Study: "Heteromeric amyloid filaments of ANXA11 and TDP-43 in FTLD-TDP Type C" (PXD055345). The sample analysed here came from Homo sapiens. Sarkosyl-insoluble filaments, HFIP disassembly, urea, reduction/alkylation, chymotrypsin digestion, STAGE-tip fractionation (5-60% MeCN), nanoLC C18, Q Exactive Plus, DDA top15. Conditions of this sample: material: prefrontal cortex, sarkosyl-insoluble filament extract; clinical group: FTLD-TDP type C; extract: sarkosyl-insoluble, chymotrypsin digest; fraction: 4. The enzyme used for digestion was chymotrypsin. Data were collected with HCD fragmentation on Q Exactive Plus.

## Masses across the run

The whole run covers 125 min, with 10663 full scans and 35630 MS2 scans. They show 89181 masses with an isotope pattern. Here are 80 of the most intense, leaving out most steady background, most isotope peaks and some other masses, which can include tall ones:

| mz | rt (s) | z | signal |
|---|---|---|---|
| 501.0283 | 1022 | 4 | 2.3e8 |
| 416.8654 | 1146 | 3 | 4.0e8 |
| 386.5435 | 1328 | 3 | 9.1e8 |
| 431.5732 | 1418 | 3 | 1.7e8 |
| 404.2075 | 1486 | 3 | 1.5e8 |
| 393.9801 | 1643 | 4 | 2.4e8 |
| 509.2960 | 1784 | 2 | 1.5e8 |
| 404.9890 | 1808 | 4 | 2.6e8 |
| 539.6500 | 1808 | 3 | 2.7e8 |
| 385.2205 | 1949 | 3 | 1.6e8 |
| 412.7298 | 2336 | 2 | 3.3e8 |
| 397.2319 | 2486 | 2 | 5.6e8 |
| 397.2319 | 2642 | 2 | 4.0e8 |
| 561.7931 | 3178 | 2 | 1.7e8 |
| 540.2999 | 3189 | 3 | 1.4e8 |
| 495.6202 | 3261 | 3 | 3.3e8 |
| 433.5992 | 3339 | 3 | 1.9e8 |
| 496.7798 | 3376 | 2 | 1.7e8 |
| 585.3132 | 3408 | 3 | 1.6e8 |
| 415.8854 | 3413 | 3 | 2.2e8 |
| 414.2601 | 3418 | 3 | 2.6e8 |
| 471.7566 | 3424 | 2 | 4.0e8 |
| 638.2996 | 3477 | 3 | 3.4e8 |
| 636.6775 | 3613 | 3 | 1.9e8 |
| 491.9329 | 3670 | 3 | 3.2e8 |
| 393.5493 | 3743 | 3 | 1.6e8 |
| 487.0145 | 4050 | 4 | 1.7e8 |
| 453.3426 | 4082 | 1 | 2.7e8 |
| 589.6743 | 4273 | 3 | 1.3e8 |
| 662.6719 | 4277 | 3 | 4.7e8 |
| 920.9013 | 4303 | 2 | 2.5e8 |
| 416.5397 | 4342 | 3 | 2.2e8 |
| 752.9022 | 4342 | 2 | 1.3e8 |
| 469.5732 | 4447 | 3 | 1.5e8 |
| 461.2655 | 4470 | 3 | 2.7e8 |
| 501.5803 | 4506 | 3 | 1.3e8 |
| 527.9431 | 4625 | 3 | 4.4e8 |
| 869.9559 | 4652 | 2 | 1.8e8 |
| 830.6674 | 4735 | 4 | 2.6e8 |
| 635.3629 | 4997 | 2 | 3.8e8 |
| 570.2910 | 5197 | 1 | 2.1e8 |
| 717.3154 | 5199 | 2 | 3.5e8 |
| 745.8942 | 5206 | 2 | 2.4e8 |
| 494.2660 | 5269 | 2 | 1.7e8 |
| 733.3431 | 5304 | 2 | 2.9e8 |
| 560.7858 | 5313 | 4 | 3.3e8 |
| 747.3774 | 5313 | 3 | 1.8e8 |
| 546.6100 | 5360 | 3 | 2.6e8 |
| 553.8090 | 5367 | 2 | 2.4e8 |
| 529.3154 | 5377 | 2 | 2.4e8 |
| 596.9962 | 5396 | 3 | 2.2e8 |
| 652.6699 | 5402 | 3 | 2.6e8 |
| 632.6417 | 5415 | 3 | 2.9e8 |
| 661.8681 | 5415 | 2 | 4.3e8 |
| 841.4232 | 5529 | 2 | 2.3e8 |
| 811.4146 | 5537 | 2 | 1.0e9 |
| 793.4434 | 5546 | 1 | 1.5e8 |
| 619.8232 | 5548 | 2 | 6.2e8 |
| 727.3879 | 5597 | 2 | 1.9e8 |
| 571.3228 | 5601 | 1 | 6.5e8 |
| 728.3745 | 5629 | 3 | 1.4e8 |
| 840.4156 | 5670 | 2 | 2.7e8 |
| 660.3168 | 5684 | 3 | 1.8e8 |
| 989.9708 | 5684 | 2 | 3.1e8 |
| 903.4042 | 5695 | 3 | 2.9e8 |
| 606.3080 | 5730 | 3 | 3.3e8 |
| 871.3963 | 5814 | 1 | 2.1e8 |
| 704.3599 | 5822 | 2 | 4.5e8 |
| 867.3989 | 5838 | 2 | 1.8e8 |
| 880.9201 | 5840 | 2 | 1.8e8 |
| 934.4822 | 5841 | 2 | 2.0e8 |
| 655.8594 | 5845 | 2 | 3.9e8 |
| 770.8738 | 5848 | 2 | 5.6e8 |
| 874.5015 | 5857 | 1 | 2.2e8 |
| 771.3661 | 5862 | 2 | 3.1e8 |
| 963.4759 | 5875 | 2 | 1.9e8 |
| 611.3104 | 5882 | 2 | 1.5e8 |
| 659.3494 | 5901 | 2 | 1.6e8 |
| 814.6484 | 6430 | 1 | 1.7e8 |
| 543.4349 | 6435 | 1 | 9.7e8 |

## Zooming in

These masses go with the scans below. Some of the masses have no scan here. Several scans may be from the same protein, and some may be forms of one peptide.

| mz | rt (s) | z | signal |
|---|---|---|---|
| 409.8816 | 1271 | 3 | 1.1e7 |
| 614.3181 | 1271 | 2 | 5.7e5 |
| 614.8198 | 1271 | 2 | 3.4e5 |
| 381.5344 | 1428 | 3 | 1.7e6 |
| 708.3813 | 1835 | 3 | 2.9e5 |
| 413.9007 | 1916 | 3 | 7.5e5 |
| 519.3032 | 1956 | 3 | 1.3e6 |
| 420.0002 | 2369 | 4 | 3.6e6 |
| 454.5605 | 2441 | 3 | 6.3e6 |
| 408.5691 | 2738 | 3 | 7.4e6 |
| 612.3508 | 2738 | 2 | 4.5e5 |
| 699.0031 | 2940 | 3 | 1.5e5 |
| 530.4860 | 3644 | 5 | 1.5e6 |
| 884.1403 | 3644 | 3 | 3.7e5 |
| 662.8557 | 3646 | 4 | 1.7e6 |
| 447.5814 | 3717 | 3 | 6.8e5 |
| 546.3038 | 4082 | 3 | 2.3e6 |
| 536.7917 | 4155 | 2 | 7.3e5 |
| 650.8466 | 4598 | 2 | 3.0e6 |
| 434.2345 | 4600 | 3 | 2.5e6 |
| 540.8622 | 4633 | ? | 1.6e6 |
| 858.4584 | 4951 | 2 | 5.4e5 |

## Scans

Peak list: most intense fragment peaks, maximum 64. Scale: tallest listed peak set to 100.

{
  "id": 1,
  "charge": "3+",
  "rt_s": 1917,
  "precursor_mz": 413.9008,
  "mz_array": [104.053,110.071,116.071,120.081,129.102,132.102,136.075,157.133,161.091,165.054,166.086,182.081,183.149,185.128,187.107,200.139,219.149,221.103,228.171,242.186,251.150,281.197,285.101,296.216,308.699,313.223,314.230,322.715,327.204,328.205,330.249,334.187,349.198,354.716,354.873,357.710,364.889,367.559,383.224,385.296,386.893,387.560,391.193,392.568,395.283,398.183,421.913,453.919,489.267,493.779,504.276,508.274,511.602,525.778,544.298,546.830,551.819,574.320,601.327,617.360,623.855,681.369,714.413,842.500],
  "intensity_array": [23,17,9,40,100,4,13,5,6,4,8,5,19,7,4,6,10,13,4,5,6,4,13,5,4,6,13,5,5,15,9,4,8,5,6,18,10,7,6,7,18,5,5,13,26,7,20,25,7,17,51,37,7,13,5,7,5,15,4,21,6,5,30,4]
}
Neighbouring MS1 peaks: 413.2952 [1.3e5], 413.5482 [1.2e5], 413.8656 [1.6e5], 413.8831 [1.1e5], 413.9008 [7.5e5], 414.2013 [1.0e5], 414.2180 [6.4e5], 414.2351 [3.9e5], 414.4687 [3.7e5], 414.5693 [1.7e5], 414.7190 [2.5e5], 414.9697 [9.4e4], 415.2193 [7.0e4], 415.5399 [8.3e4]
Rank 1: M(ox)HLKPISREL [99%]
Labelled peaks: y1 (132.102), y4 (504.276), y5 (617.360), y6 (714.413), y6 2+ (357.710), y7 (842.500), y9 2+ (546.830), y9 3+ (364.889), b2 (285.101), b3 (398.183), y6-NH3 2+ (349.198), b2-CH4SO (221.103), b3-CH4SO (334.187), b4-H2O (508.274), precursor-CH4SO 3+ (392.568), imm(M) (104.053), imm(H) (110.071)

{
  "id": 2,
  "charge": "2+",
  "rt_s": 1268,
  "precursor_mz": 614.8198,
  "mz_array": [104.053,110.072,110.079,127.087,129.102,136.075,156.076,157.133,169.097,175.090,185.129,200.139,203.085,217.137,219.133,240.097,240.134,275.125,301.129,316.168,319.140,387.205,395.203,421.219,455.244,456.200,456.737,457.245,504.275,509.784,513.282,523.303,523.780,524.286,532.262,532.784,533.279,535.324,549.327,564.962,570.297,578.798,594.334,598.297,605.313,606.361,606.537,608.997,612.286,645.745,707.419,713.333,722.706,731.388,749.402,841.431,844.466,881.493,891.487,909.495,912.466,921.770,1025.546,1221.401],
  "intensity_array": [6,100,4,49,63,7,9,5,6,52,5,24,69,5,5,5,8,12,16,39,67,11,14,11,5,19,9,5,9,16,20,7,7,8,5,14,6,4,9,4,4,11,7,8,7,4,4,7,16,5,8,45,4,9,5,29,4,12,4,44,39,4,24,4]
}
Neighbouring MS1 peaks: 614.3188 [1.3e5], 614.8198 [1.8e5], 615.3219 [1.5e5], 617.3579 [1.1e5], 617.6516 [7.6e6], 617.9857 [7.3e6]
Rank 1: AMLAKTGVHHY picked at isotope +1 [99%]
Labelled peaks: y2 (319.140), y3 (456.200), y5 (612.286), y6 (713.333), y7 (841.431), y7 2+ (421.219), y8 (912.466), y8 2+ (456.737), y9 (1025.546), y9 2+ (513.282), y10 2+ (578.798), b2 (203.085), b3 (316.168), b4 (387.205), b9 (909.495), b10 2+ (523.780), y2-H2O (301.129), y9-H2O 2+ (504.275), b9-H2O (891.487), a2 (175.090), precursor-H2O 2+ (605.313), int LA-CO (157.133), int LA (185.129), int AK (200.139), int HH (275.125), int TGVH (395.203), imm(M) (104.053), imm(H) (110.072), imm(Y) (136.075), b10 2+ M+1 (524.286)

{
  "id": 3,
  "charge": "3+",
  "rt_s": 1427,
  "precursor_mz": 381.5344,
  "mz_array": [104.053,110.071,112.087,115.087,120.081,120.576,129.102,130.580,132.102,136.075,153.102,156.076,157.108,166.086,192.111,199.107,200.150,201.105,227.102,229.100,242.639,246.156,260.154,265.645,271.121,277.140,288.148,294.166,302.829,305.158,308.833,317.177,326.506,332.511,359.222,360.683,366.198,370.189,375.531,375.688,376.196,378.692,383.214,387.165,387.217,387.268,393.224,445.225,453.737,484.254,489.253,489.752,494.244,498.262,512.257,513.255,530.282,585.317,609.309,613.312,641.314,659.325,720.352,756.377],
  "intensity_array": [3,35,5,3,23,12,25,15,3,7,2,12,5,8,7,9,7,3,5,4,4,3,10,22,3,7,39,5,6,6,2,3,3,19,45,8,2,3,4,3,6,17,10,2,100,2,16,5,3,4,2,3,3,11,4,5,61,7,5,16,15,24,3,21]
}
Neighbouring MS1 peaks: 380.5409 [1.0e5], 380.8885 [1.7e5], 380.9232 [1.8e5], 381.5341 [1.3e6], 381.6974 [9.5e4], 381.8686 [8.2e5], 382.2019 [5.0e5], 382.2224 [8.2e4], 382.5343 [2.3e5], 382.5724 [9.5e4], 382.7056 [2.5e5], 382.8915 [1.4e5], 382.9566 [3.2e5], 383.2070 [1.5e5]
Rank 1: RMVPEHRAF [99%]
Labelled peaks: y1 (166.086), y3 (393.224), y4 (530.282), y4 2+ (265.645), y5 (659.325), y6 (756.377), y6 2+ (378.692), b2 (288.148), b3 (387.217), b4 2+ (242.639), b5 (613.312), b6 2+ (375.688), b7 2+ (453.737), b8 2+ (489.253), y3-NH3 (376.196), y4-NH3 (513.255), y5-H2O (641.314), b2-NH3 (271.121), b3-NH3 (370.189), b7-NH3 2+ (445.225), a2 (260.154), a3 (359.222), a5 (585.317), precursor-H2O 3+ (375.531), int PE-CO (199.107), int PE (227.102), int HR (294.166), int EHRA (494.244), imm(M) (104.053), imm(H) (110.071), imm(R-NH3) (112.087), imm(F) (120.081)

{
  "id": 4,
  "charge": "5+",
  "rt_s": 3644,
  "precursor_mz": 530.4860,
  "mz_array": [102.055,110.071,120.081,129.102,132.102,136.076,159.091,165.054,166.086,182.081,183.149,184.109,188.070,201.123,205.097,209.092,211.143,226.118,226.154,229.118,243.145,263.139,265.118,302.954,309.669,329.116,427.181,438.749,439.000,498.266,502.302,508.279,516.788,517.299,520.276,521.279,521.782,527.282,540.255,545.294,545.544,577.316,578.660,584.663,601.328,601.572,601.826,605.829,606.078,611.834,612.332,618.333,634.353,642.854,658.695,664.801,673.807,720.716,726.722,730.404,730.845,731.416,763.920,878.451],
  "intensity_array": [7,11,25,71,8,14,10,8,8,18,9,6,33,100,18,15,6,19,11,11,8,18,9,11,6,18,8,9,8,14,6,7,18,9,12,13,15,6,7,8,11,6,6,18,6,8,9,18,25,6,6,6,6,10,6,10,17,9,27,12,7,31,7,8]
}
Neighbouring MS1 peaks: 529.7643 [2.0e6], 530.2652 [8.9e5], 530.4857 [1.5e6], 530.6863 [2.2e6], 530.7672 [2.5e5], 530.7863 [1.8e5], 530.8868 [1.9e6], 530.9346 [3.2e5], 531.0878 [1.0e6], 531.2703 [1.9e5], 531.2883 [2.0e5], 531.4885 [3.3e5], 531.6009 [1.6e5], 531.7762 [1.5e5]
Rank 1: DLNKPEAEPKEISGHTSGIKKALW [90%]
Labelled peaks: y1 (205.097), y9 2+ (502.302), y12 2+ (642.854), y14 2+ (763.920), y16 3+ (584.663), y20 3+ (726.722), b2 (229.118), a2 (201.123), int PEAE (427.181), int PKEISG (612.332), imm(E) (102.055), imm(H) (110.071), imm(W) (159.091)

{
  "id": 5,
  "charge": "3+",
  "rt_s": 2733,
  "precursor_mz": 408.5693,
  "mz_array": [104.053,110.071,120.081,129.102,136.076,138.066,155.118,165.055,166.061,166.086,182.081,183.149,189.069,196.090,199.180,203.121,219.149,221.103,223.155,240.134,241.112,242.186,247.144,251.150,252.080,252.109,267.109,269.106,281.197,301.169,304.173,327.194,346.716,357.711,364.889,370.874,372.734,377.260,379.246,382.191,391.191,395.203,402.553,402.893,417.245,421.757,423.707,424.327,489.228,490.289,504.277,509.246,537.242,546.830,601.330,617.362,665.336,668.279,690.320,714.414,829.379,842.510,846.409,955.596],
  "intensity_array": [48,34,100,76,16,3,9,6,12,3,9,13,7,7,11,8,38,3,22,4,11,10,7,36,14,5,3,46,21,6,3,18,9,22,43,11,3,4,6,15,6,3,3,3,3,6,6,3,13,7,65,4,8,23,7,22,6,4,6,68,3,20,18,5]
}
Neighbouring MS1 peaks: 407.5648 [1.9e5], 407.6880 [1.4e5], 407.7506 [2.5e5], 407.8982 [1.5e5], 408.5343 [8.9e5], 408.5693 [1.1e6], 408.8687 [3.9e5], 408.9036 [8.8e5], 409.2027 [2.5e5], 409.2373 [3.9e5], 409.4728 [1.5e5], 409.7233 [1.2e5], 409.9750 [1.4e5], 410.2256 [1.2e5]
Compared with scan 1, this peptide measures about 15.99 Da lighter. Shared peaks include that scan's y4, y5, y6, y6 2+, y7, y9 2+ and y9 3+. Moved by the same mass: scan 1's b2 to 269.106, b3 to 382.191.
Rank 1: MHLKPISREL [99%]
Labelled peaks: y3 (417.245), y4 (504.277), y5 (617.362), y6 (714.414), y6 2+ (357.711), y7 (842.510), y7 2+ (421.757), y8 (955.596), y9 2+ (546.830), y9 3+ (364.889), b2 (269.106), b3 (382.191), b5 2+ (304.173), a2 (241.112), precursor-NH3 3+ (402.893), int HLK (379.246), imm(M) (104.053), imm(H) (110.071)

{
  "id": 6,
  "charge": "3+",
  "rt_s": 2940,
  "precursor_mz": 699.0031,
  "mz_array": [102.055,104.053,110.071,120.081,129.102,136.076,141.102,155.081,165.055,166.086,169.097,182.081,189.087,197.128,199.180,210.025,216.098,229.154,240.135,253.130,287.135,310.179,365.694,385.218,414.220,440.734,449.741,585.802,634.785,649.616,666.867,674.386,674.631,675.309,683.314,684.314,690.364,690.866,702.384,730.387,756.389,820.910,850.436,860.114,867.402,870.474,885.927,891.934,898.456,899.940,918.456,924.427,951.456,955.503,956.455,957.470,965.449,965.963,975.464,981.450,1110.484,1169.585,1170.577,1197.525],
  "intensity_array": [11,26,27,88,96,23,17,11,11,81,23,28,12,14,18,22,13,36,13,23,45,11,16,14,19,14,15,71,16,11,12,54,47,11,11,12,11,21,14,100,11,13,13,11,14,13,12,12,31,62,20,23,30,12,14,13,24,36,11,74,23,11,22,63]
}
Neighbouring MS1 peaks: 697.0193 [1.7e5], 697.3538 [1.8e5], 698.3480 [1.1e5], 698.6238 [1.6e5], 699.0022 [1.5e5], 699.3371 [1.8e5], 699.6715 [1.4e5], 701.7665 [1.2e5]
Rank 1: TSLRGSQPASEGGNARATGMF [99%]
Labelled peaks: y1 (166.086), y8 (867.402), y9 (924.427), y10 (981.450), y11 (1110.484), y12 (1197.525), y13 2+ (634.785), y14 2+ (683.314), b2 (189.087), b7 (730.387), b7 2+ (365.694), b8 2+ (414.220), b9 (898.456), b9 2+ (449.741), b17 2+ (820.910), b19 2+ (899.940), b20 2+ (965.449), b9-H2O 2+ (440.734), b20-H2O 2+ (956.455), a7 (702.384), a9 (870.474), int PA-CO (141.102), int PA (169.097), int SQ (216.098), imm(E) (102.055), imm(M) (104.053), imm(F) (120.081)

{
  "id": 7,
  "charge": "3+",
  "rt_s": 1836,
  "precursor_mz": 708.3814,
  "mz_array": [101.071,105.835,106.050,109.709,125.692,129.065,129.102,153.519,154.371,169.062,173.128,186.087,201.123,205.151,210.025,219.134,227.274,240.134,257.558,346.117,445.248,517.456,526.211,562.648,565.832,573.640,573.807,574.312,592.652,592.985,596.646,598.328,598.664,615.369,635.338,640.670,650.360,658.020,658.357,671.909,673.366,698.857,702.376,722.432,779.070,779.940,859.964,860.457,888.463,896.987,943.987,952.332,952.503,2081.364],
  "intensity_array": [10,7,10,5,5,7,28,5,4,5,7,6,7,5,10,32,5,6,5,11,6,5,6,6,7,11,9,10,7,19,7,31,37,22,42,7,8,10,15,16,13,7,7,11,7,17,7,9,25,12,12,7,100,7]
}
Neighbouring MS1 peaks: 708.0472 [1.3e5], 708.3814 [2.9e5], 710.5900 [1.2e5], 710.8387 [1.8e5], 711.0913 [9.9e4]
Rank 1: GSKSGRTSKKIVITDC(cam)GQLS picked at isotope +1 [99%]
Labelled peaks: y1 (106.050), y2 (219.134), b9 2+ (445.248), b11 2+ (565.832), b12 2+ (615.369), b13 2+ (671.909), b14 2+ (722.432), b15 2+ (779.940), b16 2+ (859.964), b17 2+ (888.463), b18 2+ (952.503), y2-H2O (201.123), b18-NH3 2+ (943.987), precursor-NH3 3+ (702.376), int C(cam)GQ (346.117), imm(Q) (101.071)

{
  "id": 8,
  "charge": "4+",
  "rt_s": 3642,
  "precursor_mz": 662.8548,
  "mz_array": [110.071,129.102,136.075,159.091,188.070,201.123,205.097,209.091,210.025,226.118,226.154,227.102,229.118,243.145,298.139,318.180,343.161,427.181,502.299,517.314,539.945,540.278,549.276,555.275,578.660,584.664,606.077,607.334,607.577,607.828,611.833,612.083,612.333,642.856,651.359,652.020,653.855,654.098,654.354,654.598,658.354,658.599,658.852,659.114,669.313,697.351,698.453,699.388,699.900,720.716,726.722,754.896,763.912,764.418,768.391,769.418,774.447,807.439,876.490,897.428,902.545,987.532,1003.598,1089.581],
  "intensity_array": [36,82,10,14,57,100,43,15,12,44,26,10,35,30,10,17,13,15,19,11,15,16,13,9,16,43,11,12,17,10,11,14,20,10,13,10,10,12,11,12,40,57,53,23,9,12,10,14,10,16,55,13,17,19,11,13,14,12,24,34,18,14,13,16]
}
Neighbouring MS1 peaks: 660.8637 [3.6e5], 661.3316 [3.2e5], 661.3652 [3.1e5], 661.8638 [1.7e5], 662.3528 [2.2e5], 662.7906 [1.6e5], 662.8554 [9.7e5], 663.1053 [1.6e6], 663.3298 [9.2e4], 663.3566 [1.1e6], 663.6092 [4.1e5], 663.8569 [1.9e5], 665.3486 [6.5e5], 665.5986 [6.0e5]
The same neutral mass as scan 4, at another charge and at about the same time. Recurring here: scan 4's b2, y1, y9 2+, y12 2+, y14 2+, y16 3+ and y20 3+.
Rank 1: DLNKPEAEPKEISGHTSGIKKALW [99%]
Labelled peaks: y1 (205.097), y2 (318.180), y4 (517.314), y8 (902.545), y9 (1003.598), y9 2+ (502.299), y12 2+ (642.856), y14 2+ (763.912), y16 2+ (876.490), y16 3+ (584.664), y18 3+ (651.359), y20 2+ (1089.581), y20 3+ (726.722), y21 3+ (769.418), y22 3+ (807.439), b2 (229.118), b3 (343.161), b6 (697.351), b7 (768.391), b8 (897.428), b15 3+ (549.276), a2 (201.123), precursor-H2O 4+ (658.354), precursor-NH3 4+ (658.599), int PE-H2O (209.091), int KP (226.154), int PE (227.102), int NK (243.145), int PEA (298.139), int PEAE (427.181), int PKEISG (612.333), imm(H) (110.071), imm(W) (159.091), precursor-NH3 4+ M+1 (658.852), y14 2+ M+1 (764.418)

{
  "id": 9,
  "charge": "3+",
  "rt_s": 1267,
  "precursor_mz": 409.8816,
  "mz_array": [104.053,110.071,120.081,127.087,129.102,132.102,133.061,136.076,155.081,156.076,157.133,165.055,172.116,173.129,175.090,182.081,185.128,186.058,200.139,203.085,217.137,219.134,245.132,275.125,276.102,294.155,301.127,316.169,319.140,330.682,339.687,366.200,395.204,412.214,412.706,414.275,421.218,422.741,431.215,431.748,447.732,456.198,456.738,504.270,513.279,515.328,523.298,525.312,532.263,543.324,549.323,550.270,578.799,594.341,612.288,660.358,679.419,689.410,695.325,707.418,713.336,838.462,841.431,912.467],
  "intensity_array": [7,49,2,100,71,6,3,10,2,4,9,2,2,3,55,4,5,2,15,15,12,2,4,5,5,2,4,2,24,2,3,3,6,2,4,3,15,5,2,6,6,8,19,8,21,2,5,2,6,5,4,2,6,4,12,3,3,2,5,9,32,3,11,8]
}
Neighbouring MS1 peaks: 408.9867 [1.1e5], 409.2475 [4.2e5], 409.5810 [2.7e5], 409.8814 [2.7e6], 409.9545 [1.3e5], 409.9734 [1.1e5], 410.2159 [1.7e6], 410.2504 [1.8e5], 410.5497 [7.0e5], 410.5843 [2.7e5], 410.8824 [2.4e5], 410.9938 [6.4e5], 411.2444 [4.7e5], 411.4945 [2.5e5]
Rank 1: AMLAKTGVHHY [99%]
Labelled peaks: y1 (182.081), y2 (319.140), y3 (456.198), y5 (612.288), y6 (713.336), y7 (841.431), y7 2+ (421.218), y8 (912.467), y8 2+ (456.738), y9 2+ (513.279), y10 2+ (578.799), b2 (203.085), b3 (316.169), y2-H2O (301.127), y6-H2O (695.325), y7-H2O 2+ (412.214), y7-NH3 2+ (412.706), y8-H2O 2+ (447.732), y9-H2O 2+ (504.270), a2 (175.090), int LA-CO (157.133), int LA (185.128), int AK (200.139), int ML-CO (217.137), int ML (245.132), int HH (275.125), int GVH (294.155), int TGVH (395.204), int GVHH (431.215), imm(M) (104.053), imm(H) (110.071), imm(Y) (136.076)

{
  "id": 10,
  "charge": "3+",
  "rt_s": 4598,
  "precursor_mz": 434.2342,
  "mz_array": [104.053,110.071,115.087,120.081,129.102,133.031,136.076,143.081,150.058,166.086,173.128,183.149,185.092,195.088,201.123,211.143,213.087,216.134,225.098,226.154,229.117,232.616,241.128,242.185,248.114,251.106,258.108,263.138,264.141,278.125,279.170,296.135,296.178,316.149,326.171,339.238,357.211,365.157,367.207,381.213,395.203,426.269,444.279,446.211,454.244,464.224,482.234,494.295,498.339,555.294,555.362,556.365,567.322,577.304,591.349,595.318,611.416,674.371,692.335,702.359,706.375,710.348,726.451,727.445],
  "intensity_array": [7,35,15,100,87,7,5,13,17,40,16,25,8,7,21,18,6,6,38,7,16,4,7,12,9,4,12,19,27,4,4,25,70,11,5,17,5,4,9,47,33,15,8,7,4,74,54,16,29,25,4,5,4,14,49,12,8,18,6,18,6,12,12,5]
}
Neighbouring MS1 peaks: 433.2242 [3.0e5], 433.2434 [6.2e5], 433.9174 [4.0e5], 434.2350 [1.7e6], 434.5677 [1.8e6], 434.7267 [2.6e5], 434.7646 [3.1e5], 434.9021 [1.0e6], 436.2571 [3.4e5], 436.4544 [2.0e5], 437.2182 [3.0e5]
Rank 1: HSAVSLDPIKSF [99%]
Labelled peaks: y1 (166.086), y3 (381.213), y4 (494.295), y5 (591.349), y5 2+ (296.178), y6 (706.375), b2 (225.098), b3 (296.135), b4 (395.203), b5 (482.234), b6 (595.318), b7 (710.348), b3-H2O (278.125), b5-H2O (464.224), b5-H2O 2+ (232.616), b6-H2O (577.304), b7-H2O (692.335), a4 (367.207), a6 (567.322), int SL-CO (173.128), int PI-CO (183.149), int DP-CO (185.092), int SL (201.123), int PI (211.143), int DP (213.087), int KS (216.134), int LD (229.117), int IK (242.185), int SLD (316.149), int LDP (326.171), int PIK (339.238), int PIKS (426.269), imm(H) (110.071), imm(F) (120.081)

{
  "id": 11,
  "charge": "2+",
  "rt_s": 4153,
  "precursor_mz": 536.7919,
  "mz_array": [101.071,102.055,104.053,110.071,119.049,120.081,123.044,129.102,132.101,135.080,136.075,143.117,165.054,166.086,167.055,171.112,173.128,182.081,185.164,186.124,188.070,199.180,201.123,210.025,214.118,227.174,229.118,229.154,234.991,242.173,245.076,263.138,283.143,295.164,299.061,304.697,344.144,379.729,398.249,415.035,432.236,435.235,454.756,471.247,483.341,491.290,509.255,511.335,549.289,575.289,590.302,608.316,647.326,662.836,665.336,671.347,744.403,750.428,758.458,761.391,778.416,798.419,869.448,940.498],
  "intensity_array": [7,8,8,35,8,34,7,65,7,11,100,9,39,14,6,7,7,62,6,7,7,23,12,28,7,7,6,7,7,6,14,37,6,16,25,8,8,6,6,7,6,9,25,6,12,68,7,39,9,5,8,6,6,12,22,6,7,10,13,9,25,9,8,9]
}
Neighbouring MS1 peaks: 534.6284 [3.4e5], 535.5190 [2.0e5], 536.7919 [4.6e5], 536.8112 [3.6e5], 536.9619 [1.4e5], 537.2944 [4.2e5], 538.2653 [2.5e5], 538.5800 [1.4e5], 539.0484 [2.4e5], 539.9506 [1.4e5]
Rank 1: GIHNSVGILY [90%]; KNVEHGIIY [10%]
Different peptides fit this precursor.
Labelled peaks for the first candidate: y1 (182.081), y2 (295.164), b2 (171.112), b6 (608.316), b7 (665.336), b8 (778.416), b6-H2O (590.302), b7-H2O (647.326), b8-NH3 (761.391), a2 (143.117), a8 (750.428), imm(H) (110.071), imm(Y) (136.075)

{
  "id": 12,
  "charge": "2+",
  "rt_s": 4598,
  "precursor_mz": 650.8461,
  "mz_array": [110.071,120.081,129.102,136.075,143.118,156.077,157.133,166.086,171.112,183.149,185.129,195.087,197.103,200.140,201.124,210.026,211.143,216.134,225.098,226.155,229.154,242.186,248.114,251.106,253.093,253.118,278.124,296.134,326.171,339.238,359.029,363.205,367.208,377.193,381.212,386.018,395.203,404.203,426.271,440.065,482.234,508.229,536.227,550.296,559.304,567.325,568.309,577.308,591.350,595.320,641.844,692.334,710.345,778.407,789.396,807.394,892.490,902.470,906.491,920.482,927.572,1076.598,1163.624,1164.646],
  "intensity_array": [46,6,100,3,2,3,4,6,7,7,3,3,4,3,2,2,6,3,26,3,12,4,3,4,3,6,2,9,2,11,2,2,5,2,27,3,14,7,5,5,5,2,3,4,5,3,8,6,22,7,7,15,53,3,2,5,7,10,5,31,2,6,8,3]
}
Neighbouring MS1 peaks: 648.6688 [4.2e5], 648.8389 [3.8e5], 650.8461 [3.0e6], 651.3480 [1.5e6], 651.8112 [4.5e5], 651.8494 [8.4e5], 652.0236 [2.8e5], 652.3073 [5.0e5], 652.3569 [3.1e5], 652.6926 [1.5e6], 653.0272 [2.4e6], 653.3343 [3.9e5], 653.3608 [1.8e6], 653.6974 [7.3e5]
The same neutral mass as scan 10, in a different charge state and at about the same time. The peaks in common include that scan's b3, b4, b5, b6, b7, y1, y3 and y5.
Rank 1: HSAVSLDPIKSF [99%]
Labelled peaks: y1 (166.086), y2 (253.118), y3 (381.212), y5 (591.350), y8 (906.491), y10 (1076.598), y11 (1163.624), b2 (225.098), b3 (296.134), b4 (395.203), b5 (482.234), b6 (595.320), b7 (710.345), b8 (807.394), b8 2+ (404.203), b9 (920.482), b11 2+ (568.309), y3-H2O (363.205), b3-H2O (278.124), b4-H2O (377.193), b6-H2O (577.308), b7-H2O (692.334), b9-H2O (902.470), b11-H2O 2+ (559.304), a2 (197.103), a4 (367.208), a6 (567.325), a9 (892.490), precursor-H2O 2+ (641.844), int AV-CO (143.118), int AV (171.112), int PI-CO (183.149), int SL (201.124), int PI (211.143), int KS (216.134), int IK (242.186), int LDP (326.171), int PIK (339.238), int PIKS (426.271), imm(H) (110.071), imm(F) (120.081)

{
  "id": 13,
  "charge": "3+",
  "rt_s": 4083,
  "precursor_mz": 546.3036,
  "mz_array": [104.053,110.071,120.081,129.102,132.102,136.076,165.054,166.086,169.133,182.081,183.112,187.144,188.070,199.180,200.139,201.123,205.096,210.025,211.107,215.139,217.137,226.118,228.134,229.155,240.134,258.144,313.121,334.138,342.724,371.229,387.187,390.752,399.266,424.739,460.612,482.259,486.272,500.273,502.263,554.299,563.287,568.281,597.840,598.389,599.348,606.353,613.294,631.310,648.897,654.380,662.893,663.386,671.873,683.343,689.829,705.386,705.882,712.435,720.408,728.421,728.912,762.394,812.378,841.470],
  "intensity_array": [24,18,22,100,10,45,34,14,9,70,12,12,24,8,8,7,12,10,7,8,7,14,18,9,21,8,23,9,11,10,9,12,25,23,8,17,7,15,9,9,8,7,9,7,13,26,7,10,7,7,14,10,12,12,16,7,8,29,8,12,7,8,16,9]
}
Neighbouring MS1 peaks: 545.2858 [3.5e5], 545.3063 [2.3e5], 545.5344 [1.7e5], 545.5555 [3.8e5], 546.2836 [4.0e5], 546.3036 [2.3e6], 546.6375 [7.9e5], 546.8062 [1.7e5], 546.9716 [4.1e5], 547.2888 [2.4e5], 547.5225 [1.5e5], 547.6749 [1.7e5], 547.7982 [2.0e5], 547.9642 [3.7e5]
Rank 1: LNKKDLLEEKIMY [99%]
Labelled peaks: y1 (182.081), y2 (313.121), y4 (554.299), y5 (683.343), y6 (812.378), y11 2+ (705.386), b2 (228.134), b5 (599.348), b6 (712.435), b10 2+ (606.353), b11 2+ (662.893), b12 2+ (728.421), b2-NH3 (211.107), b10-NH3 2+ (597.840), b11-NH3 2+ (654.380), a2 (200.139), int EKI (371.229), int EEK (387.187), int LEEK (500.273), imm(M) (104.053), imm(Y) (136.076), y11 2+ M+1 (705.882)

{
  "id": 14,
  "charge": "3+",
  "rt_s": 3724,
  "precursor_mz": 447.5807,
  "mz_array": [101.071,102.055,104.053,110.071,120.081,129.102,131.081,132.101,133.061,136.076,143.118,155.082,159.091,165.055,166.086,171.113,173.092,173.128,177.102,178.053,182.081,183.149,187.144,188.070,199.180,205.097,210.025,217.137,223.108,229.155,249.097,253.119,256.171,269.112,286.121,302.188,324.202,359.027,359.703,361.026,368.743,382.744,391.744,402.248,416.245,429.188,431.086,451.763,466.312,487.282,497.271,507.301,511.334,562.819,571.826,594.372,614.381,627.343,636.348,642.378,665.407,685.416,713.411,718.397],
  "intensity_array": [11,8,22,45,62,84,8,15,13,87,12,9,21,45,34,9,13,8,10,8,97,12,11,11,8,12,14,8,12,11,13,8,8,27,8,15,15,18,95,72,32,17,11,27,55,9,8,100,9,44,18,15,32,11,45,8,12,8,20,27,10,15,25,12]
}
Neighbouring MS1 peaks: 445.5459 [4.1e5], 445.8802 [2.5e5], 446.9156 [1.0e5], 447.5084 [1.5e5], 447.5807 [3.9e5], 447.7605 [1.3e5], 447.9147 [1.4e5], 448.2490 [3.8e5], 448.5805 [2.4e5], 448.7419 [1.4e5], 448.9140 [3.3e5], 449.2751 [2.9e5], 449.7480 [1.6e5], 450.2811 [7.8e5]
Rank 1: RVPIHDIAAVSY [99%]
Labelled peaks: y1 (182.081), y2 (269.112), b4 (466.312), b5 2+ (302.188), b6 (718.397), b6 2+ (359.703), b7 2+ (416.245), b8 2+ (451.763), b9 2+ (487.282), b2-NH3 2+ (120.081), int AV-CO (143.118), int AV (171.113), imm(H) (110.071), imm(Y) (136.076)

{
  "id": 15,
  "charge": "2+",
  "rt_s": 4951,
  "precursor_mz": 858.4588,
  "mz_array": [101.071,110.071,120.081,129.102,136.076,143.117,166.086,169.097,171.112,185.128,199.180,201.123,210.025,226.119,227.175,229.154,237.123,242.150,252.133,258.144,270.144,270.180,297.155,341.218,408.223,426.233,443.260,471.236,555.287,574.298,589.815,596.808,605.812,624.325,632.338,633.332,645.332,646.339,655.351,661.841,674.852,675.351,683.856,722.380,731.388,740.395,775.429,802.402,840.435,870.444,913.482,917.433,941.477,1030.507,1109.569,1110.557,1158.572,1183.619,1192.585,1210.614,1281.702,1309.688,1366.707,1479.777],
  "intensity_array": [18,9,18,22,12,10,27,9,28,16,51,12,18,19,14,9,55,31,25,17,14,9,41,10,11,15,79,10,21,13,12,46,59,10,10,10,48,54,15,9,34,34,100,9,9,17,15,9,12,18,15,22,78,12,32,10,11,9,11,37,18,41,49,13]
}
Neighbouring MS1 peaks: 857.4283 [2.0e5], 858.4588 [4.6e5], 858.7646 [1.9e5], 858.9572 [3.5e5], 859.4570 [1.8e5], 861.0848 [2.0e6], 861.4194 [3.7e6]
Rank 1: TSQTARPQAPATVGLAF [98%]
Labelled peaks: y1 (166.086), y2 (237.123), y8 (775.429), b6 (645.332), b8 (870.444), b9 (941.477), b11 (1109.569), b11 2+ (555.287), b12 (1210.614), b12 2+ (605.812), b13 (1309.688), b13 2+ (655.351), b14 (1366.707), b14 2+ (683.856), b15 (1479.777), b15 2+ (740.395), y13-NH3 (1281.702), b12-H2O 2+ (596.808), b13-H2O 2+ (646.339), b14-H2O 2+ (674.852), b14-NH3 2+ (675.351), b15-H2O 2+ (731.388), a9 (913.482), int GL-CO (143.117), int AP (169.097), int GL (171.112), int LA (185.128), int TV (201.123), int PQ (226.119), int GLA (242.150), int PAT-H2O (252.133), int TVG (258.144), int PAT (270.144), int VGL (270.180), int PQA (297.155), int VGLA (341.218), int PATVG (426.233), imm(Q) (101.071), imm(F) (120.081)

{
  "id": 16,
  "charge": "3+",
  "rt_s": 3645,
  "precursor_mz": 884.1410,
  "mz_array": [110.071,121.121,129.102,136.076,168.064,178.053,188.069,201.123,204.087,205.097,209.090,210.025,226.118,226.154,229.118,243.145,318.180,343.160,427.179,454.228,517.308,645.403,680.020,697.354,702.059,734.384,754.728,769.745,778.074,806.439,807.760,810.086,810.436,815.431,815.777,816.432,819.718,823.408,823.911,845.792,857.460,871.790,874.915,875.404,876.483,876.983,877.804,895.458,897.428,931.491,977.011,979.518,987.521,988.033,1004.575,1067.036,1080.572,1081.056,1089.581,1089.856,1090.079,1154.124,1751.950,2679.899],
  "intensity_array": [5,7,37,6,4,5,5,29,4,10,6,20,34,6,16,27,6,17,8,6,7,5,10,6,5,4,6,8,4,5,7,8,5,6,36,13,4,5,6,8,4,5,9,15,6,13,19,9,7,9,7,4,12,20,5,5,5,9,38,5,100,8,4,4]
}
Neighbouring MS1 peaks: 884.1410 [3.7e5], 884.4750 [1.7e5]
Rank 1: DLNKPEAEPKEISGHTSGIKKALW picked at isotope +2 [90%]
Labelled peaks: y1 (205.097), y2 (318.180), y4 (517.308), y5 (645.403), y16 (1751.950), y16 2+ (876.483), y20 2+ (1089.581), b2 (229.118), b3 (343.160), b6 (697.354), b8 (897.428), b15 2+ (823.408), y20-H2O 2+ (1080.572), y20-NH3 2+ (1081.056), b4-NH3 (454.228), a2 (201.123), precursor-NH3 3+ (877.804), int PEAE (427.179), imm(H) (110.071), b15 2+ M+1 (823.911), y16 2+ M+1 (876.983), y20 2+ M+1 (1090.079)

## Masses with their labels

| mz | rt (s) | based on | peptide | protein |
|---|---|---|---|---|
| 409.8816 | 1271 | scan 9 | AMLAKTGVHHY | RPL30 |
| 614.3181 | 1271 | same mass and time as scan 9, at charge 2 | AMLAKTGVHHY | RPL30 |
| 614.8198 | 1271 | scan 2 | AMLAKTGVHHY picked at isotope +1 | RPL30 |
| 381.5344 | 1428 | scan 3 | RMVPEHRAF | ZFYVE21 (or a close relative) |
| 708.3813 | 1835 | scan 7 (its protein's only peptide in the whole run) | GSKSGRTSKKIVITDC(cam)GQLS picked at isotope +1 | PPIF (rests on one peptide) |
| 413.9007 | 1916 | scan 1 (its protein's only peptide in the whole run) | M(ox)HLKPISREL | U2AF1 (rests on one peptide) |
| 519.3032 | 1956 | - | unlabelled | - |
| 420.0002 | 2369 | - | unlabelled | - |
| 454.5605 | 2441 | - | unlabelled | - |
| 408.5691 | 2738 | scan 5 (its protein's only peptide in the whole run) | MHLKPISREL | U2AF1 (rests on one peptide) |
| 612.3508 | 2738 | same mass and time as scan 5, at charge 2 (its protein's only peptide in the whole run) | MHLKPISREL | U2AF1 (rests on one peptide) |
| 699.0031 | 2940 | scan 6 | TSLRGSQPASEGGNARATGMF | ZFYVE21 |
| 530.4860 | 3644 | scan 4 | DLNKPEAEPKEISGHTSGIKKALW | STRAP |
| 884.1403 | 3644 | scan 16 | DLNKPEAEPKEISGHTSGIKKALW picked at isotope +2 | STRAP |
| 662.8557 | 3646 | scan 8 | DLNKPEAEPKEISGHTSGIKKALW | STRAP |
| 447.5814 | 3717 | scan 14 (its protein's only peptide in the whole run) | RVPIHDIAAVSY | CCM2 (rests on one peptide) |
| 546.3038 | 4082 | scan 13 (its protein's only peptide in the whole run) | LNKKDLLEEKIMY | GNAQ (or a close relative) (rests on one peptide) |
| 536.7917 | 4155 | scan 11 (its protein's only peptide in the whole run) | GIHNSVGILY | SLC16A2 (rests on one peptide) |
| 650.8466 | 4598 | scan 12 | HSAVSLDPIKSF | STRAP |
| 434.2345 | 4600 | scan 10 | HSAVSLDPIKSF | STRAP |
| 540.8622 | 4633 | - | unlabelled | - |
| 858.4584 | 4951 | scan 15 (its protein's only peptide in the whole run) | TSQTARPQAPATVGLAF | ELOB (rests on one peptide) |

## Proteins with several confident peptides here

- Scans 3 and 6: 2 peptides of Isoform 2 of Zinc finger FYVE domain-containing protein 21 (ZFYVE21, Q9BQ24-2). These scans cover residues 22-30 and 183-203 of its 252 residues. 1 of the peptides could also come from a close relative.
- Scans 4, 8, 10, 12 and 16: 2 peptides of Serine-threonine kinase receptor-associated protein (STRAP, Q9Y3F4). These scans cover residues 128-151 and 209-220 of its 350 residues.